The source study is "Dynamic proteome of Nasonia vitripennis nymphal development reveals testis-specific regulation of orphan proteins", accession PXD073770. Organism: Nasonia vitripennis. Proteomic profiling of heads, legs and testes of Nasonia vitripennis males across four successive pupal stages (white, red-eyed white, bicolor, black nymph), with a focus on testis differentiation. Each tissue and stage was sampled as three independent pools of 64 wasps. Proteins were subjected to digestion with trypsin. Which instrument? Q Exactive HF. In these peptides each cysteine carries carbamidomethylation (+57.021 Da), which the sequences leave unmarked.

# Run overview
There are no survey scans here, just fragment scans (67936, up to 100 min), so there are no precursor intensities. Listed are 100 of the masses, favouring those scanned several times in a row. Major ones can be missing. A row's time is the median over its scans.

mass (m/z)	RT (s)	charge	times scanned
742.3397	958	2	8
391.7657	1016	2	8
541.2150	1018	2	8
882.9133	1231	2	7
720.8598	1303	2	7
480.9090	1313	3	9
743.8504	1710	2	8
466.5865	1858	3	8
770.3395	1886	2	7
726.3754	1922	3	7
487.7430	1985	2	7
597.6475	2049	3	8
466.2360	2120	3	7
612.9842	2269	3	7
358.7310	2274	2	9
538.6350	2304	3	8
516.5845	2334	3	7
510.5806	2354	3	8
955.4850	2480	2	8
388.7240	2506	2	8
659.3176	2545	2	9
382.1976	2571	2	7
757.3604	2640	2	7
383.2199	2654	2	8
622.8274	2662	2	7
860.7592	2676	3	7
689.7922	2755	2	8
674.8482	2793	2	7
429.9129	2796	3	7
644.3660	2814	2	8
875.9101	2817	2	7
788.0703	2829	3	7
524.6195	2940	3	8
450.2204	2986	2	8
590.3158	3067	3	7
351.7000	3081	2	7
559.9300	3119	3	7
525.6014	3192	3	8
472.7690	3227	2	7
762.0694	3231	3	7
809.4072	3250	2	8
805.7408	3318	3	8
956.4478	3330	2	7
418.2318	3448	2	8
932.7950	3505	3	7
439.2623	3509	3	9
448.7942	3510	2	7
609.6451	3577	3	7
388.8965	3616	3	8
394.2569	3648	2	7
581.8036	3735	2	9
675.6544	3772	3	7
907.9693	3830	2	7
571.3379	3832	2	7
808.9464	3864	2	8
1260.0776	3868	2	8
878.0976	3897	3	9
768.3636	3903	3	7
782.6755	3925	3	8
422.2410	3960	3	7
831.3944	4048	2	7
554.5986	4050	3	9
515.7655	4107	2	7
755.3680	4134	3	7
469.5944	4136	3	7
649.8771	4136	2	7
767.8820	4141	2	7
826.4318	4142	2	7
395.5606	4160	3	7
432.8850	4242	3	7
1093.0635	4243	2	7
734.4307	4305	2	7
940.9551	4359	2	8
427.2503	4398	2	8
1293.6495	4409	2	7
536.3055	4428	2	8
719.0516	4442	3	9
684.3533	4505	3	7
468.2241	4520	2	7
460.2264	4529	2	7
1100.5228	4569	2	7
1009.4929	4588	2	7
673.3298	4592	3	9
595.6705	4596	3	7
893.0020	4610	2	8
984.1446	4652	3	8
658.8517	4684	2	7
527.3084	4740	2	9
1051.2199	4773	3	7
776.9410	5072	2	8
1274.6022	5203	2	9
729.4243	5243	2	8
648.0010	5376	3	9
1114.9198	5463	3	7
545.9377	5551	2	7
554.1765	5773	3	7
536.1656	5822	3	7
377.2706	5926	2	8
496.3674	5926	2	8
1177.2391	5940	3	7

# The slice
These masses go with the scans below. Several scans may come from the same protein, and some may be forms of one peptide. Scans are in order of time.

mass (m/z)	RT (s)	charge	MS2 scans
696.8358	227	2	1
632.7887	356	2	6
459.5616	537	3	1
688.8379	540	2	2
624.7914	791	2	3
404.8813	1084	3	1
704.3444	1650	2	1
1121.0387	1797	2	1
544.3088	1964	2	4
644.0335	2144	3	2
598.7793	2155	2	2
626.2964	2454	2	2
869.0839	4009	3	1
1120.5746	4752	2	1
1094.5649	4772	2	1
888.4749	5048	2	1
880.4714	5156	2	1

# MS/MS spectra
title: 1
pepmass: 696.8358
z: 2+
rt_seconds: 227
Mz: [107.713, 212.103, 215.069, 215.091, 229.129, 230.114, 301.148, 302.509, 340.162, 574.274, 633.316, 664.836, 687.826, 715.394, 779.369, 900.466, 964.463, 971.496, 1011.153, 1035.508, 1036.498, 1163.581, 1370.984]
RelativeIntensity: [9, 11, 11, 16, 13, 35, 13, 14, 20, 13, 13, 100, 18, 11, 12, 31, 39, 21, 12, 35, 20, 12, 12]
Top hit: GATQAGQNM[+15.9949]GASRK
Confidence in the match: probable
Source protein: Calponin (100114168, A0A7M7LIR2)
Fragment matches:
212.103  b3-H2O
230.114  b3
340.162  b4-H2O
664.836  p-CH4SO++
687.826  p-H2O++
779.369  y7
900.466  y9-CH4SO
964.463  y9
1035.508  y10
1163.581  y11

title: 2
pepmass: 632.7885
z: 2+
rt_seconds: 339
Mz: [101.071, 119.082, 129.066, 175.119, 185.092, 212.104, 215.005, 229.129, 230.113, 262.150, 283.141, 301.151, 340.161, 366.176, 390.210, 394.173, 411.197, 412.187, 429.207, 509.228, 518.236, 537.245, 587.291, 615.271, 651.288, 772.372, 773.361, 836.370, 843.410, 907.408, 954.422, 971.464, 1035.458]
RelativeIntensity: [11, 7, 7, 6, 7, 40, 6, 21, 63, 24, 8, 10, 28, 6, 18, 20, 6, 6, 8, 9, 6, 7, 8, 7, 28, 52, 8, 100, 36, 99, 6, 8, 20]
Relative to scan 1, the neutral mass is about 128.09 Da lighter. The peaks in common include that scan's b3. Moved by the same mass: that scan's y7 to 651.288 (y6 here), y9 to 836.370 (y8 here), y10 to 907.408 (y9 here).
Top hit: GATQAGQNM[+15.9949]GASR
Confidence in the match: confident
Source protein: Calponin (100114168, A0A7M7LIR2)
Fragment matches:
101.071  a2
129.066  b2
175.119  y1
212.104  b3-H2O
230.113  b3
262.150  y2
283.141  internal-ATQ-H2O
301.151  internal-ATQ
340.161  b4-H2O
390.210  y4
411.197  b5-H2O
412.187  b5-NH3
429.207  b5
509.228  y10-H2O++
518.236  y10++
537.245  y5
587.291  y6-CH4SO
651.288  y6
772.372  y8-CH4SO
836.370  y8
843.410  y9-CH4SO
907.408  y9
971.464  y10-CH4SO
1035.458  y10

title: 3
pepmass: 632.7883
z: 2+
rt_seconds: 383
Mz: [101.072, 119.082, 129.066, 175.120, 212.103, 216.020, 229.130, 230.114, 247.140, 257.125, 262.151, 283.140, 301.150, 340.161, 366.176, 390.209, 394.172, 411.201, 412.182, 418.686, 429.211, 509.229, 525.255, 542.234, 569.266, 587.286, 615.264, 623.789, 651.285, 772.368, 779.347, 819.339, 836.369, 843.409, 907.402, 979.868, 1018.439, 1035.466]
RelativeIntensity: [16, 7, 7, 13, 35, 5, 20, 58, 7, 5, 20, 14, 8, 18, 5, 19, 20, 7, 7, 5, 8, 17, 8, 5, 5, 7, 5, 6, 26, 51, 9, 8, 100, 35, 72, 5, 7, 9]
Same precursor as scan 2. Recurring here: scan 2's b5, y1, y2, y4, y6, y8, y9 and y10.
Top hit: GATQAGQNM[+15.9949]GASR
Confidence in the match: confident
Source protein: Calponin (100114168, A0A7M7LIR2)
Fragment matches:
101.072  a2
129.066  b2
175.120  y1
212.103  b3-H2O
230.114  b3
257.125  internal-QAG
262.151  y2
283.140  internal-ATQ-H2O
301.150  internal-ATQ
340.161  b4-H2O
390.209  y4
411.201  b5-H2O
412.182  b5-NH3
418.686  y8++
429.211  b5
509.229  y10-H2O++
587.286  y6-CH4SO
623.789  p-H2O++
651.285  y6
772.368  y8-CH4SO
779.347  y7
819.339  y8-NH3
836.369  y8
843.409  y9-CH4SO
907.402  y9
1018.439  y10-NH3
1035.466  y10

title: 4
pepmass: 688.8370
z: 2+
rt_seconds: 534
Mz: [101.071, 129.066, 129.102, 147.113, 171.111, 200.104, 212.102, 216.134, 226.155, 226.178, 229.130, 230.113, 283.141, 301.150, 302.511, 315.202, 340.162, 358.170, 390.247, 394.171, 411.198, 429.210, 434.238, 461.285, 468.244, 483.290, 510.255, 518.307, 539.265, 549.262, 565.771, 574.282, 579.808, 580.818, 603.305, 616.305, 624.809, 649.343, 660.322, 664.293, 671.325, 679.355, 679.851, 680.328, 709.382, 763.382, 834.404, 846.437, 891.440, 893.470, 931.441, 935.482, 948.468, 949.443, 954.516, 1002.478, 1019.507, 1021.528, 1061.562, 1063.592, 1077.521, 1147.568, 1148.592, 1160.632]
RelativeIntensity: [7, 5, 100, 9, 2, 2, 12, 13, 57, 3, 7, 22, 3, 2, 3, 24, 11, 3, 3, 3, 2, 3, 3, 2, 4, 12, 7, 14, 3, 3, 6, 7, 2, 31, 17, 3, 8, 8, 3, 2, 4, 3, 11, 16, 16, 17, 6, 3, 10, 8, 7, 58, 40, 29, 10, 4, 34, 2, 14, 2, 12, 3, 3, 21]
Against scan 1, the neutral mass is about 16.00 Da lighter. Shared peaks include that scan's b3. Moved by the same mass: scan 1's y7 to 763.382, y9 to 948.468, y10 to 1019.507, y11 to 1147.568.
Top hit: GATQAGQNMGASRK
Confidence in the match: confident
Source protein: Calponin (100114168, A0A7M7LIR2)
Fragment matches:
101.071  a2
129.066  b2
129.102  y1-H2O
147.113  y1
212.102  b3-H2O
230.113  b3
283.141  internal-ATQ-H2O
301.150  internal-ATQ
340.162  b4-H2O
358.170  b4
390.247  y3
411.198  b5-H2O
429.210  b5
461.285  y4
510.255  y10++
518.307  y5
565.771  y11-NH3++
574.282  y11++
616.305  y12-NH3++
624.809  y12++
649.343  y6
660.322  y13++
680.328  p-NH3++
763.382  y7
891.440  y8
931.441  y9-NH3
948.468  y9
1002.478  y10-NH3
1019.507  y10
1147.568  y11
Likely co-fragmented peptide: SKPKPEPEPAPAK/2 at m/z 688.38, with b2 216.134, y3 315.202, y5 483.290, y7 709.382, b8 893.470, y9 935.482, b10 1061.562, y11 1160.632

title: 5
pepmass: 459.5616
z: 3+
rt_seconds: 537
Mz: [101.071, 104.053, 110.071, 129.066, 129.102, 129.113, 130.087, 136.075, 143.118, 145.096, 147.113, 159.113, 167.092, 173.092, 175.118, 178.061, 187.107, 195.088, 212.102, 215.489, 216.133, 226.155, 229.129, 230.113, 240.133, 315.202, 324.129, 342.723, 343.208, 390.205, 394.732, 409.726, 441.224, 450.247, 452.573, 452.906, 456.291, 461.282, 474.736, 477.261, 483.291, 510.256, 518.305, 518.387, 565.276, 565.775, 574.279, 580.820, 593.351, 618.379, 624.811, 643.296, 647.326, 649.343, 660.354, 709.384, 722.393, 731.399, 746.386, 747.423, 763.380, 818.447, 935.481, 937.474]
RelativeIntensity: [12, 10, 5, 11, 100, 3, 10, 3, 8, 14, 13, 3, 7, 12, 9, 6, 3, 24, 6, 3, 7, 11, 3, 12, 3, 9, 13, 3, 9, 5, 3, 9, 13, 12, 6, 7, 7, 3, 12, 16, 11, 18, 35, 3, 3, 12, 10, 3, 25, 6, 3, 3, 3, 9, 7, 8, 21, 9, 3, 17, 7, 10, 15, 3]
Same neutral mass as scan 4, at another charge and at about the same time. The peaks in common include scan 4's y1, y4, y5, y6, y7, y10++, y11++ and y12++.
Top hit: GATQAGQNMGASRK
Confidence in the match: confident
Source protein: Calponin (100114168, A0A7M7LIR2)
Fragment matches:
101.071  a2
104.053  Imm-M
129.066  b2
129.102  y1-H2O
129.113  Imm-R
130.087  y1-NH3
147.113  y1
212.102  b3-H2O
230.113  b3
461.282  y4
474.736  y9++
510.256  y10++
518.305  y5
565.276  y11-H2O++
565.775  y11-NH3++
574.279  y11++
624.811  y12++
649.343  y6
763.380  y7
Likely co-fragmented peptide: SKPKPEPEPAPAK/3 at m/z 459.26, with b2 216.133, y3 315.202, y5 483.291, y7 709.384, y9 935.481

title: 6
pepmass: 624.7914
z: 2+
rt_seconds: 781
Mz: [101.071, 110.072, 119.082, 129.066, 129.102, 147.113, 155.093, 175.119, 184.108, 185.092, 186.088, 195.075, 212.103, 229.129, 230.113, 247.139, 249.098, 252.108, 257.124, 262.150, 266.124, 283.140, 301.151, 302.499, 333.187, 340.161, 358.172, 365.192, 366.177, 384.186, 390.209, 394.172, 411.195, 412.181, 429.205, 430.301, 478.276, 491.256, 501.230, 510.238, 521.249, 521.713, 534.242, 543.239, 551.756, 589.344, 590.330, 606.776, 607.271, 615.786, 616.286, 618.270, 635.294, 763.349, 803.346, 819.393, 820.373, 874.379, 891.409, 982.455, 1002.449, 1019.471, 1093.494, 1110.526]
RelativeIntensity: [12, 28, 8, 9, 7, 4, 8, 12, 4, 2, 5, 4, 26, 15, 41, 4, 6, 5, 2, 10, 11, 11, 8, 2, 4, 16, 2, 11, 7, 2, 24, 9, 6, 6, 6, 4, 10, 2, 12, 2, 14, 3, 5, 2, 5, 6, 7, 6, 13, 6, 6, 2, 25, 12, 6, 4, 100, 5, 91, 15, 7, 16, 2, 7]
Against scan 3, this peptide measures about 15.99 Da lighter. Shared peaks include that scan's b2, b3, b5, y1, y2 and y4. Shifted by that mass: scan 3's y6 to 635.294, y7 to 763.349, y8 to 820.373, y9 to 891.409, y10 to 1019.471.
Top hit: GATQAGQNMGASR
Confidence in the match: confident
Source protein: Calponin (100114168, A0A7M7LIR2)
Fragment matches:
101.071  a2
129.066  b2
175.119  y1
186.088  internal-GQ
212.103  b3-H2O
230.113  b3
257.124  internal-QAG
262.150  y2
283.140  internal-ATQ-H2O
301.151  internal-ATQ
333.187  y3
340.161  b4-H2O
358.172  b4
390.209  y4
411.195  b5-H2O
412.181  b5-NH3
429.205  b5
501.230  y10-H2O++
510.238  y10++
521.249  y5
551.756  y11-H2O++
615.786  p-H2O++
616.286  p-H2O++ M+1
618.270  y6-NH3
635.294  y6
763.349  y7
803.346  y8-NH3
820.373  y8
874.379  y9-NH3
891.409  y9
1002.449  y10-NH3
1019.471  y10

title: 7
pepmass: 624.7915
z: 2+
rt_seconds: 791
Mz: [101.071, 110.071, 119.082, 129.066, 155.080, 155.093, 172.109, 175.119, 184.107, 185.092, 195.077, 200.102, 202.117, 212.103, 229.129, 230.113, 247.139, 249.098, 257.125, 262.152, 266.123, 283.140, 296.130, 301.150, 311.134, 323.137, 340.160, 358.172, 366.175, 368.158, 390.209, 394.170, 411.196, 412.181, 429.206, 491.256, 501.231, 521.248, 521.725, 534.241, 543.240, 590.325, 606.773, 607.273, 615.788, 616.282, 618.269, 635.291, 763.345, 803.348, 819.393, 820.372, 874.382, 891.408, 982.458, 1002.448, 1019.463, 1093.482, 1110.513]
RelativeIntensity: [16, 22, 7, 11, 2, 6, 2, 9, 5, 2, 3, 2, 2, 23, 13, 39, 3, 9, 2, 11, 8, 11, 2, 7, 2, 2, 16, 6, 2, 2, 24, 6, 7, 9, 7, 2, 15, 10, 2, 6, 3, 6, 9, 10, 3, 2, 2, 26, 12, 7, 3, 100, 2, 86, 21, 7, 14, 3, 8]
Same precursor as scan 6 and at about the same time. The peaks in common include that scan's y2, y4, y5, y6, y7, y8, y9 and y10.
Top hit: GATQAGQNMGASR
Confidence in the match: confident
Source protein: Calponin (100114168, A0A7M7LIR2)
Fragment matches:
101.071  a2
129.066  b2
172.109  internal-QA-CO
175.119  y1
200.102  internal-QA
202.117  a3
212.103  b3-H2O
230.113  b3
257.125  internal-QAG
262.152  y2
283.140  internal-ATQ-H2O
301.150  internal-ATQ
340.160  b4-H2O
358.172  b4
390.209  y4
411.196  b5-H2O
412.181  b5-NH3
429.206  b5
501.231  y10-H2O++
521.248  y5
615.788  p-H2O++
616.282  p-NH3++
618.269  y6-NH3
635.291  y6
763.345  y7
803.348  y8-NH3
820.372  y8
874.382  y9-NH3
891.408  y9
1002.448  y10-NH3
1019.463  y10

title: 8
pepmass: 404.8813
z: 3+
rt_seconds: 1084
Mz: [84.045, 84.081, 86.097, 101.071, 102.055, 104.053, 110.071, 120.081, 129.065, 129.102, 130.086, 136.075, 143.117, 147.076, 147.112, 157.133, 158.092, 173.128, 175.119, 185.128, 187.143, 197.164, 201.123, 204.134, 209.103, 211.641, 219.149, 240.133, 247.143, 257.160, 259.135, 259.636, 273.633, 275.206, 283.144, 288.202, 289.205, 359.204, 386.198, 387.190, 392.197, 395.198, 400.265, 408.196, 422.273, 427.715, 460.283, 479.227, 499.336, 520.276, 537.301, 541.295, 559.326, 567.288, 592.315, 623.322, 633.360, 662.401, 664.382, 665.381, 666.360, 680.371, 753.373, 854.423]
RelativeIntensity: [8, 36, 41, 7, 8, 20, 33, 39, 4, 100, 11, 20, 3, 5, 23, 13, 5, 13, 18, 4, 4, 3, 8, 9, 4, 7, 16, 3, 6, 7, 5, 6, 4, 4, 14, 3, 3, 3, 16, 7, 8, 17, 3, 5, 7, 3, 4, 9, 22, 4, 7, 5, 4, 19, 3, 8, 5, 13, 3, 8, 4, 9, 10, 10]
Top hit: MKVTSEDFKK
Confidence in the match: confident
Source protein: AAA+ ATPase domain-containing protein (A0A7M7LJG5)
Fragment matches:
84.045  Imm-E-H2O
84.081  Imm-K-NH3
102.055  Imm-E
104.053  Imm-M
120.081  Imm-F
129.102  y1-H2O
130.086  y1-NH3
147.112  y1
211.641  y3++
275.206  y2
359.204  b3
422.273  y3
427.715  y7++
520.276  y4-NH3
537.301  y4
541.295  y9++
753.373  y6
854.423  y7

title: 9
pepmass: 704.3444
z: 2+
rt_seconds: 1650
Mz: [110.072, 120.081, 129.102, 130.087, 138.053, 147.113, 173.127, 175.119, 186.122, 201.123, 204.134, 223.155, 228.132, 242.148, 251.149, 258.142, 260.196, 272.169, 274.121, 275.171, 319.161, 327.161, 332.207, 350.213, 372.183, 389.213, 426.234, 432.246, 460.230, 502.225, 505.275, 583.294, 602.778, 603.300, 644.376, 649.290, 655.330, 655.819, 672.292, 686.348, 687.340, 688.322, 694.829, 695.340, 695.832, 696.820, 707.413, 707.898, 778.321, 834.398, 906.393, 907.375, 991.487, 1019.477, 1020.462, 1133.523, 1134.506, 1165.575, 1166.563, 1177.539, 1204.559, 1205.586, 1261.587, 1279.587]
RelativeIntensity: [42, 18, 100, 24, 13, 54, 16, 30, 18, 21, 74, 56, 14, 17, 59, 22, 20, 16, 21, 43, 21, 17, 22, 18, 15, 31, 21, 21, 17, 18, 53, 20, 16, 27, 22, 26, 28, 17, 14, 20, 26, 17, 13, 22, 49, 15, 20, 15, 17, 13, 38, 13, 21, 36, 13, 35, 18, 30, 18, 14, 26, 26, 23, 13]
Top hit: RDFTEEQLNAGK
Confidence in the match: confident
Source protein: Calponin (100114168, A0A7M7LIR2)
Fragment matches:
120.081  Imm-F
129.102  y1-H2O
130.087  y1-NH3
147.113  y1
186.122  y2-H2O
204.134  y2
258.142  y3-NH3
275.171  y3
389.213  y4
602.778  b10++
649.290  b5
695.340  p-H2O++
695.832  p-NH3++
906.393  b7
991.487  a8
1019.477  b8
1133.523  b9
1204.559  b10
1261.587  b11

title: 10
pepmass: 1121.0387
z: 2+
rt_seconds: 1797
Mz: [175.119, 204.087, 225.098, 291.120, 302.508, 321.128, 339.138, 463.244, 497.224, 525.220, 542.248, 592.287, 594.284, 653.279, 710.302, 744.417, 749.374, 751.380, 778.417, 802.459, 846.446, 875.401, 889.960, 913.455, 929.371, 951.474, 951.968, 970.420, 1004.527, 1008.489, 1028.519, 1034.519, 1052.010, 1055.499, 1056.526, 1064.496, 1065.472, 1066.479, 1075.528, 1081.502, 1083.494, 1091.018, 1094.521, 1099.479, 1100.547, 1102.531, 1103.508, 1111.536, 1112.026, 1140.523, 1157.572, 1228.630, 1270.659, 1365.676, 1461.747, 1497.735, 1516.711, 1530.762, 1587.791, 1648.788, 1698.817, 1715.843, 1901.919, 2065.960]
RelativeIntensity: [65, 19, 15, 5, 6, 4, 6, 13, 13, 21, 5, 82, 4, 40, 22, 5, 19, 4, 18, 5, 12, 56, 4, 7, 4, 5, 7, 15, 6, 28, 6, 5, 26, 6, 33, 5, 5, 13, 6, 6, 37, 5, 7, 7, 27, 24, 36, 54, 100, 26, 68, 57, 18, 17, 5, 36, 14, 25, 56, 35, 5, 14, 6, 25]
Top hit: HSNWQGPYLGPKPADECKR at M+1
Confidence in the match: confident
Source protein: Calponin (100114168, A0A7M7LIR2)
Fragment matches:
175.119  y1
225.098  b2
321.128  b3-H2O
339.138  b3
463.244  y3
497.224  a4
525.220  b4
542.248  b9++
592.287  y4
653.279  b5
710.302  b6
875.401  y7
951.474  y16++
951.968  y16++ M+1
970.420  b8
1008.489  y17++
1052.010  y18++
1055.499  a9
1065.472  b9-H2O
1066.479  b9-NH3
1083.494  b9
1100.547  y9
1111.536  p-H2O++
1112.026  p-NH3++
1140.523  b10
1157.572  y10
1270.659  y11
1365.676  b12
1516.711  b14-NH3
1530.762  y13
1587.791  y14
1648.788  b15
1698.817  y15-NH3
1715.843  y15
1901.919  y16
2065.960  b18

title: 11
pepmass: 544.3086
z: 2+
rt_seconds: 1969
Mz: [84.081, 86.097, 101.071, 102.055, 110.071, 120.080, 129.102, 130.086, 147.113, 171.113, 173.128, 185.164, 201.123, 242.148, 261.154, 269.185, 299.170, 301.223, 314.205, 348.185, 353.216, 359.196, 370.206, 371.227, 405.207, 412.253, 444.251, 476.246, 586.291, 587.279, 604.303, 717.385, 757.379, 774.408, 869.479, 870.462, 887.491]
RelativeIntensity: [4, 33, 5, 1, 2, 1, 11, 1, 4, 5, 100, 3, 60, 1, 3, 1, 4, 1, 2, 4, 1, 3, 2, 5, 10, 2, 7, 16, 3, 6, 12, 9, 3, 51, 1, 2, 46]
Top hit: TVIGLQAGSNK
Confidence in the match: confident
Source protein: Calponin (100114168, A0A7M7LIR2)
Fragment matches:
84.081  Imm-K-NH3
86.097  Imm-L/I
101.071  Imm-Q
129.102  y1-H2O
130.086  y1-NH3
147.113  y1
171.113  internal-IG
173.128  a2
201.123  b2
242.148  internal-LQ
261.154  y2
299.170  internal-GLQ
314.205  b3
348.185  y3
353.216  b4-H2O
359.196  y7++
370.206  internal-GLQA
371.227  b4
405.207  y4
412.253  internal-IGLQ
444.251  y9++
476.246  y5
586.291  y6-H2O
587.279  y6-NH3
604.303  y6
717.385  y7
757.379  y8-NH3
774.408  y8
869.479  y9-H2O
870.462  y9-NH3
887.491  y9

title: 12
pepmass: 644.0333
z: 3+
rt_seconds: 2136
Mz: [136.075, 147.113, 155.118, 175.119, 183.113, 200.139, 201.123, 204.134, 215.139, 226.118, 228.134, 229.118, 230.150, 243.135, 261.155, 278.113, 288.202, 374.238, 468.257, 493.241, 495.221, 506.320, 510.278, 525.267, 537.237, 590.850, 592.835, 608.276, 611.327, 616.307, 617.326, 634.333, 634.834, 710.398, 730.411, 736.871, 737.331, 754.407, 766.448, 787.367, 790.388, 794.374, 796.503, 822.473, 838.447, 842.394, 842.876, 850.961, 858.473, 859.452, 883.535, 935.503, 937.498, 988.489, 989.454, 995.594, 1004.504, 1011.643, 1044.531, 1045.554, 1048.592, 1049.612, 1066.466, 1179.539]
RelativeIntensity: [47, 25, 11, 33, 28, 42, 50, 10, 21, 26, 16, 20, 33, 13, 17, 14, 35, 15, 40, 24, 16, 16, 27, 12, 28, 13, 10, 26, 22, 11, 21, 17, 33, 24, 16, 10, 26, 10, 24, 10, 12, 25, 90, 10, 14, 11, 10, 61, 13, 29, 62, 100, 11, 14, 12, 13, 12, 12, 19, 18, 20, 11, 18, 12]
Top hit: TKGPDAALKLPQVTPHTR
Confidence in the match: confident
Source protein: AAA+ ATPase domain-containing protein (A0A7M7LJG5)
Fragment matches:
175.119  y1
230.150  b2
468.257  y8++
510.278  y4
611.327  y5
710.398  y6
754.407  b8
822.473  y15++
838.447  y7
850.961  y16++
935.503  y8
995.594  b10
1048.592  y9

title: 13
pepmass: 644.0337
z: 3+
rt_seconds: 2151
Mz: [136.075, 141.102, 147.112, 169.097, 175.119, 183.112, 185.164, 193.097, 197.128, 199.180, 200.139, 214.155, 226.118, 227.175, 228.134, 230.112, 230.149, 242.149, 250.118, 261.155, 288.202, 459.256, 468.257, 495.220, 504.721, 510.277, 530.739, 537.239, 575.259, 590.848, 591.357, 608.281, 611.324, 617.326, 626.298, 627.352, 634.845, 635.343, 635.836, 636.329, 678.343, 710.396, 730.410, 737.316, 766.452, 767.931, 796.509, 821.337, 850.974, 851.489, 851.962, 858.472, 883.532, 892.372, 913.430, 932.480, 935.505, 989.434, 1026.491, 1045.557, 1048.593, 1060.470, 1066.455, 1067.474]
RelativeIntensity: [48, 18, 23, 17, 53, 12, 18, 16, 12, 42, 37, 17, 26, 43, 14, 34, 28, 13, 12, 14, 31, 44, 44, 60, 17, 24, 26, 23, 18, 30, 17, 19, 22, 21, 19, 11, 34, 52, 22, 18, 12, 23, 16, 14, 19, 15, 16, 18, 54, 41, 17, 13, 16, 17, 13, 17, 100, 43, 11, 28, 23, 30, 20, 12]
Same precursor as scan 12 and at about the same time. Shared peaks include that scan's y1, y4, y5, y6, y8, y8++, y9 and y16++.
Top hit: TKGPDAALKLPQVTPHTR
Confidence in the match: probable
Source protein: AAA+ ATPase domain-containing protein (A0A7M7LJG5)
Fragment matches:
175.119  y1
230.149  b2
459.256  y8-H2O++
468.257  y8++
510.277  y4
611.324  y5
710.396  y6
850.974  y16++
935.505  y8
1048.593  y9

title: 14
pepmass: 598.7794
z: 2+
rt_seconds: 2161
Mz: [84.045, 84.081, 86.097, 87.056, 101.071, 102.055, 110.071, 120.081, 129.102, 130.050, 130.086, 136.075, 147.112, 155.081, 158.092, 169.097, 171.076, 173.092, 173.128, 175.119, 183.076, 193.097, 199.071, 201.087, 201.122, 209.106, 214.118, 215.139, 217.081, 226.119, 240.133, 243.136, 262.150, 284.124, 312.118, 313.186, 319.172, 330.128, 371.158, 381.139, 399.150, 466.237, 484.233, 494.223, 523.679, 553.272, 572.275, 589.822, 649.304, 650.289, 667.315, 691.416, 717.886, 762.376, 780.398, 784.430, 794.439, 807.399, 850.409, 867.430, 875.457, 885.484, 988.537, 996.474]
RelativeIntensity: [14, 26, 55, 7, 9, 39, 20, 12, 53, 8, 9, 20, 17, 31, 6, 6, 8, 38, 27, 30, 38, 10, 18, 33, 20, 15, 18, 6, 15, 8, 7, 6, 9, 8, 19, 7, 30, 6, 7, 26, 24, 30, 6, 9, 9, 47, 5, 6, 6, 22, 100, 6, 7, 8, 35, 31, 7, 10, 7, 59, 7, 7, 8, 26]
Top hit: none found

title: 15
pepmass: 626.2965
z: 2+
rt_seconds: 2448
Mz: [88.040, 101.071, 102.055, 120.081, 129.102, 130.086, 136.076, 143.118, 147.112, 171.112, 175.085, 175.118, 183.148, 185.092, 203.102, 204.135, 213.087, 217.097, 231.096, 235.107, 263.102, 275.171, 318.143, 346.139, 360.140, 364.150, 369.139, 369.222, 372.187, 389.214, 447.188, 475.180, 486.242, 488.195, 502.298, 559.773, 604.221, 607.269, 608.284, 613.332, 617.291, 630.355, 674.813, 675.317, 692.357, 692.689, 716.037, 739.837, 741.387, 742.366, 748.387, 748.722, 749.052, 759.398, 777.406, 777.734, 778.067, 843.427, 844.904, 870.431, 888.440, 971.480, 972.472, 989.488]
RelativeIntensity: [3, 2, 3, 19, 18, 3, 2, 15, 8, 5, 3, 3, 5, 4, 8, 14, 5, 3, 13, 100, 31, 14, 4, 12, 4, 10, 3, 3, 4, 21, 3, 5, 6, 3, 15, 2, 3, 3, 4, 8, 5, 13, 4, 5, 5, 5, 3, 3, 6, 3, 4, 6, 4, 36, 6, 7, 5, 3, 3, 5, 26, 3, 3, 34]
Relative to scan 9, this peptide measures about 156.10 Da lighter. Recurring here: that scan's y1, y2, y3 and y4.
Top hit: DFTEEQLNAGK
Confidence in the match: confident
Source protein: Calponin (100114168, A0A7M7LIR2)
Fragment matches:
88.040  a1
101.071  Imm-Q
102.055  Imm-E
120.081  Imm-F
129.102  y1-H2O
130.086  y1-NH3
147.112  y1
203.102  internal-TE-CO
204.135  y2
213.087  internal-TE-H2O
231.096  internal-TE
235.107  a2
263.102  b2
275.171  y3
346.139  b3-H2O
360.140  internal-TEE
364.150  b3
372.187  y4-NH3
389.214  y4
475.180  b4-H2O
486.242  y9-H2O++
488.195  internal-TEEQ
502.298  y5
559.773  y10-H2O++
604.221  b5-H2O
613.332  y6-NH3
617.291  p-H2O++
630.355  y6
741.387  y7-H2O
742.366  y7-NH3
759.398  y7
870.431  y8-H2O
888.440  y8
971.480  y9-H2O
989.488  y9

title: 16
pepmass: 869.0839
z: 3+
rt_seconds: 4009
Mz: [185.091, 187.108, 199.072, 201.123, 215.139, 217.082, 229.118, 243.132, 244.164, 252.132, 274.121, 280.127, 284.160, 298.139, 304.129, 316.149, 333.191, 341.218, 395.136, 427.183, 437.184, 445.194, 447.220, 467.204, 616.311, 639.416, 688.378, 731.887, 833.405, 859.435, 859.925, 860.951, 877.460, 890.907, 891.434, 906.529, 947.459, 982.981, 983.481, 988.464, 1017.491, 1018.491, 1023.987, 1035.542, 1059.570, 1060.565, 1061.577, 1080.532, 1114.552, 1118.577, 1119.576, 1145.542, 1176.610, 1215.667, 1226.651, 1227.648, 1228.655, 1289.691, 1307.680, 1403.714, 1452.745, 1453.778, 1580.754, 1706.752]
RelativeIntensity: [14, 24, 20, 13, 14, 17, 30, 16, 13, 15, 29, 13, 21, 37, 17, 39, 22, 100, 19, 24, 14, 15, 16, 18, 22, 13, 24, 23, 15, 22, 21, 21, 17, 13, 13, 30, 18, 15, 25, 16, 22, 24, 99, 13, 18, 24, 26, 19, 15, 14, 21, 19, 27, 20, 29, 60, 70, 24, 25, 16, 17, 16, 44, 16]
Top hit: ESVELPMTHPEYYEEMGIKPPK at M+1
Confidence in the match: probable
Source protein: AAA+ ATPase domain-containing protein (A0A7M7LJG5)
Fragment matches:
199.072  b2-H2O
217.082  b2
244.164  y2
298.139  b3-H2O
316.149  b3
341.218  y3
427.183  b4-H2O
445.194  b4
467.204  internal-PMTH
639.416  y6
1023.987  y17++
1080.532  y18++
1580.754  y13

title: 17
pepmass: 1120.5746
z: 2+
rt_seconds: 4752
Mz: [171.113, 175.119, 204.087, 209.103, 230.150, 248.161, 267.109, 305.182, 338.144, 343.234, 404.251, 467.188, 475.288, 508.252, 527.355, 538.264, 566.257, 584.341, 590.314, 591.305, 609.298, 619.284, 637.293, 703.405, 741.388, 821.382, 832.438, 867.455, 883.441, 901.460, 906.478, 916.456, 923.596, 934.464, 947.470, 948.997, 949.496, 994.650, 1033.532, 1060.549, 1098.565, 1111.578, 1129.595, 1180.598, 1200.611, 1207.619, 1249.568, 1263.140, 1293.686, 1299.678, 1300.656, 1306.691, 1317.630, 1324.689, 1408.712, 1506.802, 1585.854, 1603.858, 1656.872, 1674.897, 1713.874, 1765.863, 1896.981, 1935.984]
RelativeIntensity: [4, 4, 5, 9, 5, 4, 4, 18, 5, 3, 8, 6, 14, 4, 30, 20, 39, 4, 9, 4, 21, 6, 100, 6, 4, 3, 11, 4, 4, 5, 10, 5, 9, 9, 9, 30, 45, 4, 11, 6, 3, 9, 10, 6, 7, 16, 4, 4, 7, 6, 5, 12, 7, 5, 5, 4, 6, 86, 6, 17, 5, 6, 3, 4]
Top hit: VAEEHAPSIVFIDEIDAVGTK
Confidence in the match: confident
Source protein: AAA+ ATPase domain-containing protein (A0A7M7LJG5)
Fragment matches:
171.113  b2
209.103  internal-HA
230.150  y2-H2O
248.161  y2
267.109  internal-EH
305.182  y3
338.144  internal-EHA
404.251  y4
467.188  internal-AEEH
475.288  y5
538.264  a5
566.257  b5
590.314  y6
609.298  a6
619.284  b6-H2O
637.293  b6
703.405  y7
821.382  b8
832.438  y8
883.441  b16++
906.478  y17++
916.456  b9-H2O
934.464  b9
947.470  y9
1033.532  b10
1060.549  y10
1111.578  p-H2O++
1180.598  b11
1207.619  y11
1293.686  b12
1306.691  y12
1408.712  b13
1506.802  y14
1585.854  y15-H2O
1603.858  y15
1656.872  y16-H2O
1674.897  y16
1765.863  b16
1935.984  b18

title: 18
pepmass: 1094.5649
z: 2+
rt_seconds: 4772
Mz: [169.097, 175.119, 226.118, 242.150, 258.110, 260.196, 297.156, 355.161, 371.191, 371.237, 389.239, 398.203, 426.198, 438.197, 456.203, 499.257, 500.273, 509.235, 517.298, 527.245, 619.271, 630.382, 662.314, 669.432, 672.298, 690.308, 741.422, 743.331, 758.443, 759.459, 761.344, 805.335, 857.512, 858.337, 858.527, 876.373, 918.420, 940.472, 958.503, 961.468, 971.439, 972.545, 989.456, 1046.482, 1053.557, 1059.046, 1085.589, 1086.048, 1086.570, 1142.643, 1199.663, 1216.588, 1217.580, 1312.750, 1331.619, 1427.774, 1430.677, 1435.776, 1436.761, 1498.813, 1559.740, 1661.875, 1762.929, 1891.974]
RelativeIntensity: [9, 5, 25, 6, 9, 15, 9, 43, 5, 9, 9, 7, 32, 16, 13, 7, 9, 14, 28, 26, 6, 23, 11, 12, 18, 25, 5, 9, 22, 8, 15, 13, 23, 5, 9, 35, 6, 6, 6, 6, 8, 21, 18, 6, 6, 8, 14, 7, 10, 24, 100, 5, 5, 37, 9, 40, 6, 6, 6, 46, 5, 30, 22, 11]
Top hit: APQETYADIGGLDVQIQEIK
Confidence in the match: confident
Source protein: AAA+ ATPase domain-containing protein (A0A7M7LJG5)
Fragment matches:
169.097  b2
226.118  internal-PQ
242.150  internal-QI
258.110  internal-QE
260.196  y2
297.156  b3
355.161  internal-PQE
371.191  internal-IQE
389.239  y3
398.203  a4
426.198  b4
500.273  y4-NH3
509.235  b5-H2O
517.298  y4
527.245  b5
619.271  internal-PQETY
630.382  y5
662.314  a6
672.298  b6-H2O
690.308  b6
741.422  y6-NH3
743.331  b7-H2O
758.443  y6
761.344  b7
857.512  y7
876.373  b8
961.468  a9
971.439  b9-H2O
972.545  y8
989.456  b9
1046.482  b10
1059.046  y19++
1086.048  p-NH3++
1142.643  y10
1199.663  y11
1216.588  b12
1312.750  y12
1331.619  b13
1427.774  y13
1430.677  b14
1498.813  y14
1661.875  y15
1762.929  y16
1891.974  y17

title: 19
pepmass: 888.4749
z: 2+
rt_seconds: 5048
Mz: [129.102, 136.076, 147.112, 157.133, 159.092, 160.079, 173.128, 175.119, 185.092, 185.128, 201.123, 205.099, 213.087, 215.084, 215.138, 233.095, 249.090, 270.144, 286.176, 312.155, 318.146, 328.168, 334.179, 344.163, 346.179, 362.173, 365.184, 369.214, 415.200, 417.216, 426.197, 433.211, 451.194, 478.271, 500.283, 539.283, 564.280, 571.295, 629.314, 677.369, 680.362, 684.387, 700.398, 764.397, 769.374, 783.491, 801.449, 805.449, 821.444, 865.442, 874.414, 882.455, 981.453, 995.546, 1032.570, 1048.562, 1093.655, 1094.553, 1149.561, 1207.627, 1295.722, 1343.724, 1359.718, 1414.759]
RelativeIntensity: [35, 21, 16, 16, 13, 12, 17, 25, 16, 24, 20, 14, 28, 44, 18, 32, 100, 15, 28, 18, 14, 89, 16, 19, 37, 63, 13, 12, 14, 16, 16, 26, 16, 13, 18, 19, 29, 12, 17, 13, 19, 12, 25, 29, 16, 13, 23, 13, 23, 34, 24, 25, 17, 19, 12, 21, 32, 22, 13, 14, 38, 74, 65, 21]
Top hit: MTLAPDVNLTELIM[+15.9949]AK
Confidence in the match: probable
Source protein: AAA+ ATPase domain-containing protein (A0A7M7LJG5)
Fragment matches:
129.102  y1-H2O
147.112  y1
201.123  y2-NH3
205.099  a2
215.084  b2-H2O
233.095  b2
286.176  internal-TLA
312.155  internal-PDV
328.168  b3-H2O
346.179  b3
365.184  y3
417.216  b4
426.197  internal-PDVN
478.271  y4
539.283  internal-PDVNL
680.362  y12++
821.444  y7
1048.562  y9
1295.722  y12-CH4SO
1359.718  y12

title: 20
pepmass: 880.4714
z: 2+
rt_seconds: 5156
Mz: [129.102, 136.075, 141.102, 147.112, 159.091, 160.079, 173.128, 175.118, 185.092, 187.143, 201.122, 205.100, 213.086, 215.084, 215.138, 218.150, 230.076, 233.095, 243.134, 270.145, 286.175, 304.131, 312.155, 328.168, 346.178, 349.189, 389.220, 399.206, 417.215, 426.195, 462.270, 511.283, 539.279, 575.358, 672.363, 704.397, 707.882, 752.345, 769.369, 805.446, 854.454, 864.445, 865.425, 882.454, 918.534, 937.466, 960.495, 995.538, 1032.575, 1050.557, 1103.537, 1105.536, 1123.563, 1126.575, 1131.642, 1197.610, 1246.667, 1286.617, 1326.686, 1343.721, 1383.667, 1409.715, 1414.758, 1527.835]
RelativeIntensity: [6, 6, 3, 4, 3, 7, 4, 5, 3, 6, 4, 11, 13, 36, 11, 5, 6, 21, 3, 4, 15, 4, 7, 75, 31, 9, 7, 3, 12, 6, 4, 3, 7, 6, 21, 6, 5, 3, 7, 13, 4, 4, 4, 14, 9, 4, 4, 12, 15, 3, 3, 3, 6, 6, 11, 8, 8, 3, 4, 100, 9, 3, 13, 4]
Compared with scan 19, this peptide measures about 16.01 Da lighter. Shared peaks include scan 19's b2, b3, b4 and y1. Moved by the same mass, divided by the ion's charge: that scan's y4 to 462.270, y7 to 805.446, y9 to 1032.575, y12 to 1343.721, y12++ to 672.363.
Top hit: MTLAPDVNLTELIMAK
Confidence in the match: confident
Source protein: AAA+ ATPase domain-containing protein (A0A7M7LJG5)
Fragment matches:
129.102  y1-H2O
147.112  y1
185.092  internal-PD-CO
187.143  internal-TL-CO
201.122  y2-NH3
205.100  a2
213.086  internal-PD
215.084  b2-H2O
215.138  internal-TL
218.150  y2
233.095  b2
243.134  internal-EL
286.175  internal-TLA
312.155  internal-PDV
328.168  b3-H2O
346.178  b3
349.189  y3
389.220  a4
399.206  b4-H2O
417.215  b4
426.195  internal-PDVN
462.270  y4
539.279  internal-PDVNL
575.358  y5
672.363  y12++
704.397  y6
707.882  y13++
805.446  y7
918.534  y8
1032.575  y9
1131.642  y10
1246.667  y11
1326.686  y12-NH3
1343.721  y12
1414.758  y13
1527.835  y14

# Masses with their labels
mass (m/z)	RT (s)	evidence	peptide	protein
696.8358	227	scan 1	GATQAGQNM[+15.9949]GASRK	Calponin (A0A7M7LIR2)
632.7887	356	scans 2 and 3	GATQAGQNM[+15.9949]GASR	Calponin (A0A7M7LIR2)
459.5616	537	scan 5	GATQAGQNMGASRK	Calponin (A0A7M7LIR2)
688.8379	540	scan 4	GATQAGQNMGASRK	Calponin (A0A7M7LIR2)
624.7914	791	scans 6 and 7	GATQAGQNMGASR	Calponin (A0A7M7LIR2)
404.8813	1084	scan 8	MKVTSEDFKK	AAA+ ATPase domain-containing protein (A0A7M7LJG5)
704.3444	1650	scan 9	RDFTEEQLNAGK	Calponin (A0A7M7LIR2)
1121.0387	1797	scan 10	HSNWQGPYLGPKPADECKR at M+1	Calponin (A0A7M7LIR2)
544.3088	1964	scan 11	TVIGLQAGSNK	Calponin (A0A7M7LIR2)
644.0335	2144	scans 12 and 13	TKGPDAALKLPQVTPHTR	AAA+ ATPase domain-containing protein (A0A7M7LJG5)
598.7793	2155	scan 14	unknown	-
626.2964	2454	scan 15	DFTEEQLNAGK	Calponin (A0A7M7LIR2)
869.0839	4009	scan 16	ESVELPMTHPEYYEEMGIKPPK at M+1	AAA+ ATPase domain-containing protein (A0A7M7LJG5)
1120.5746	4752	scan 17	VAEEHAPSIVFIDEIDAVGTK	AAA+ ATPase domain-containing protein (A0A7M7LJG5)
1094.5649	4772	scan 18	APQETYADIGGLDVQIQEIK	AAA+ ATPase domain-containing protein (A0A7M7LJG5)
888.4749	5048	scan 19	MTLAPDVNLTELIM[+15.9949]AK	AAA+ ATPase domain-containing protein (A0A7M7LJG5)
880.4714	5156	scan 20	MTLAPDVNLTELIMAK	AAA+ ATPase domain-containing protein (A0A7M7LJG5)

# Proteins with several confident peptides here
- Scans 1, 2, 3, 4, 5, 6, 7, 9, 10, 11 and 15: 6 peptides of Calponin (100114168, A0A7M7LIR2). These scans cover residues 123-177 of its 182 residues.
- Scans 8, 12, 13, 16, 17, 18, 19 and 20: 6 peptides of AAA+ ATPase domain-containing protein (A0A7M7LJG5). These scans cover residues 40-57, 179-220, 273-293, 372-387 and 412-421 of its 440 residues.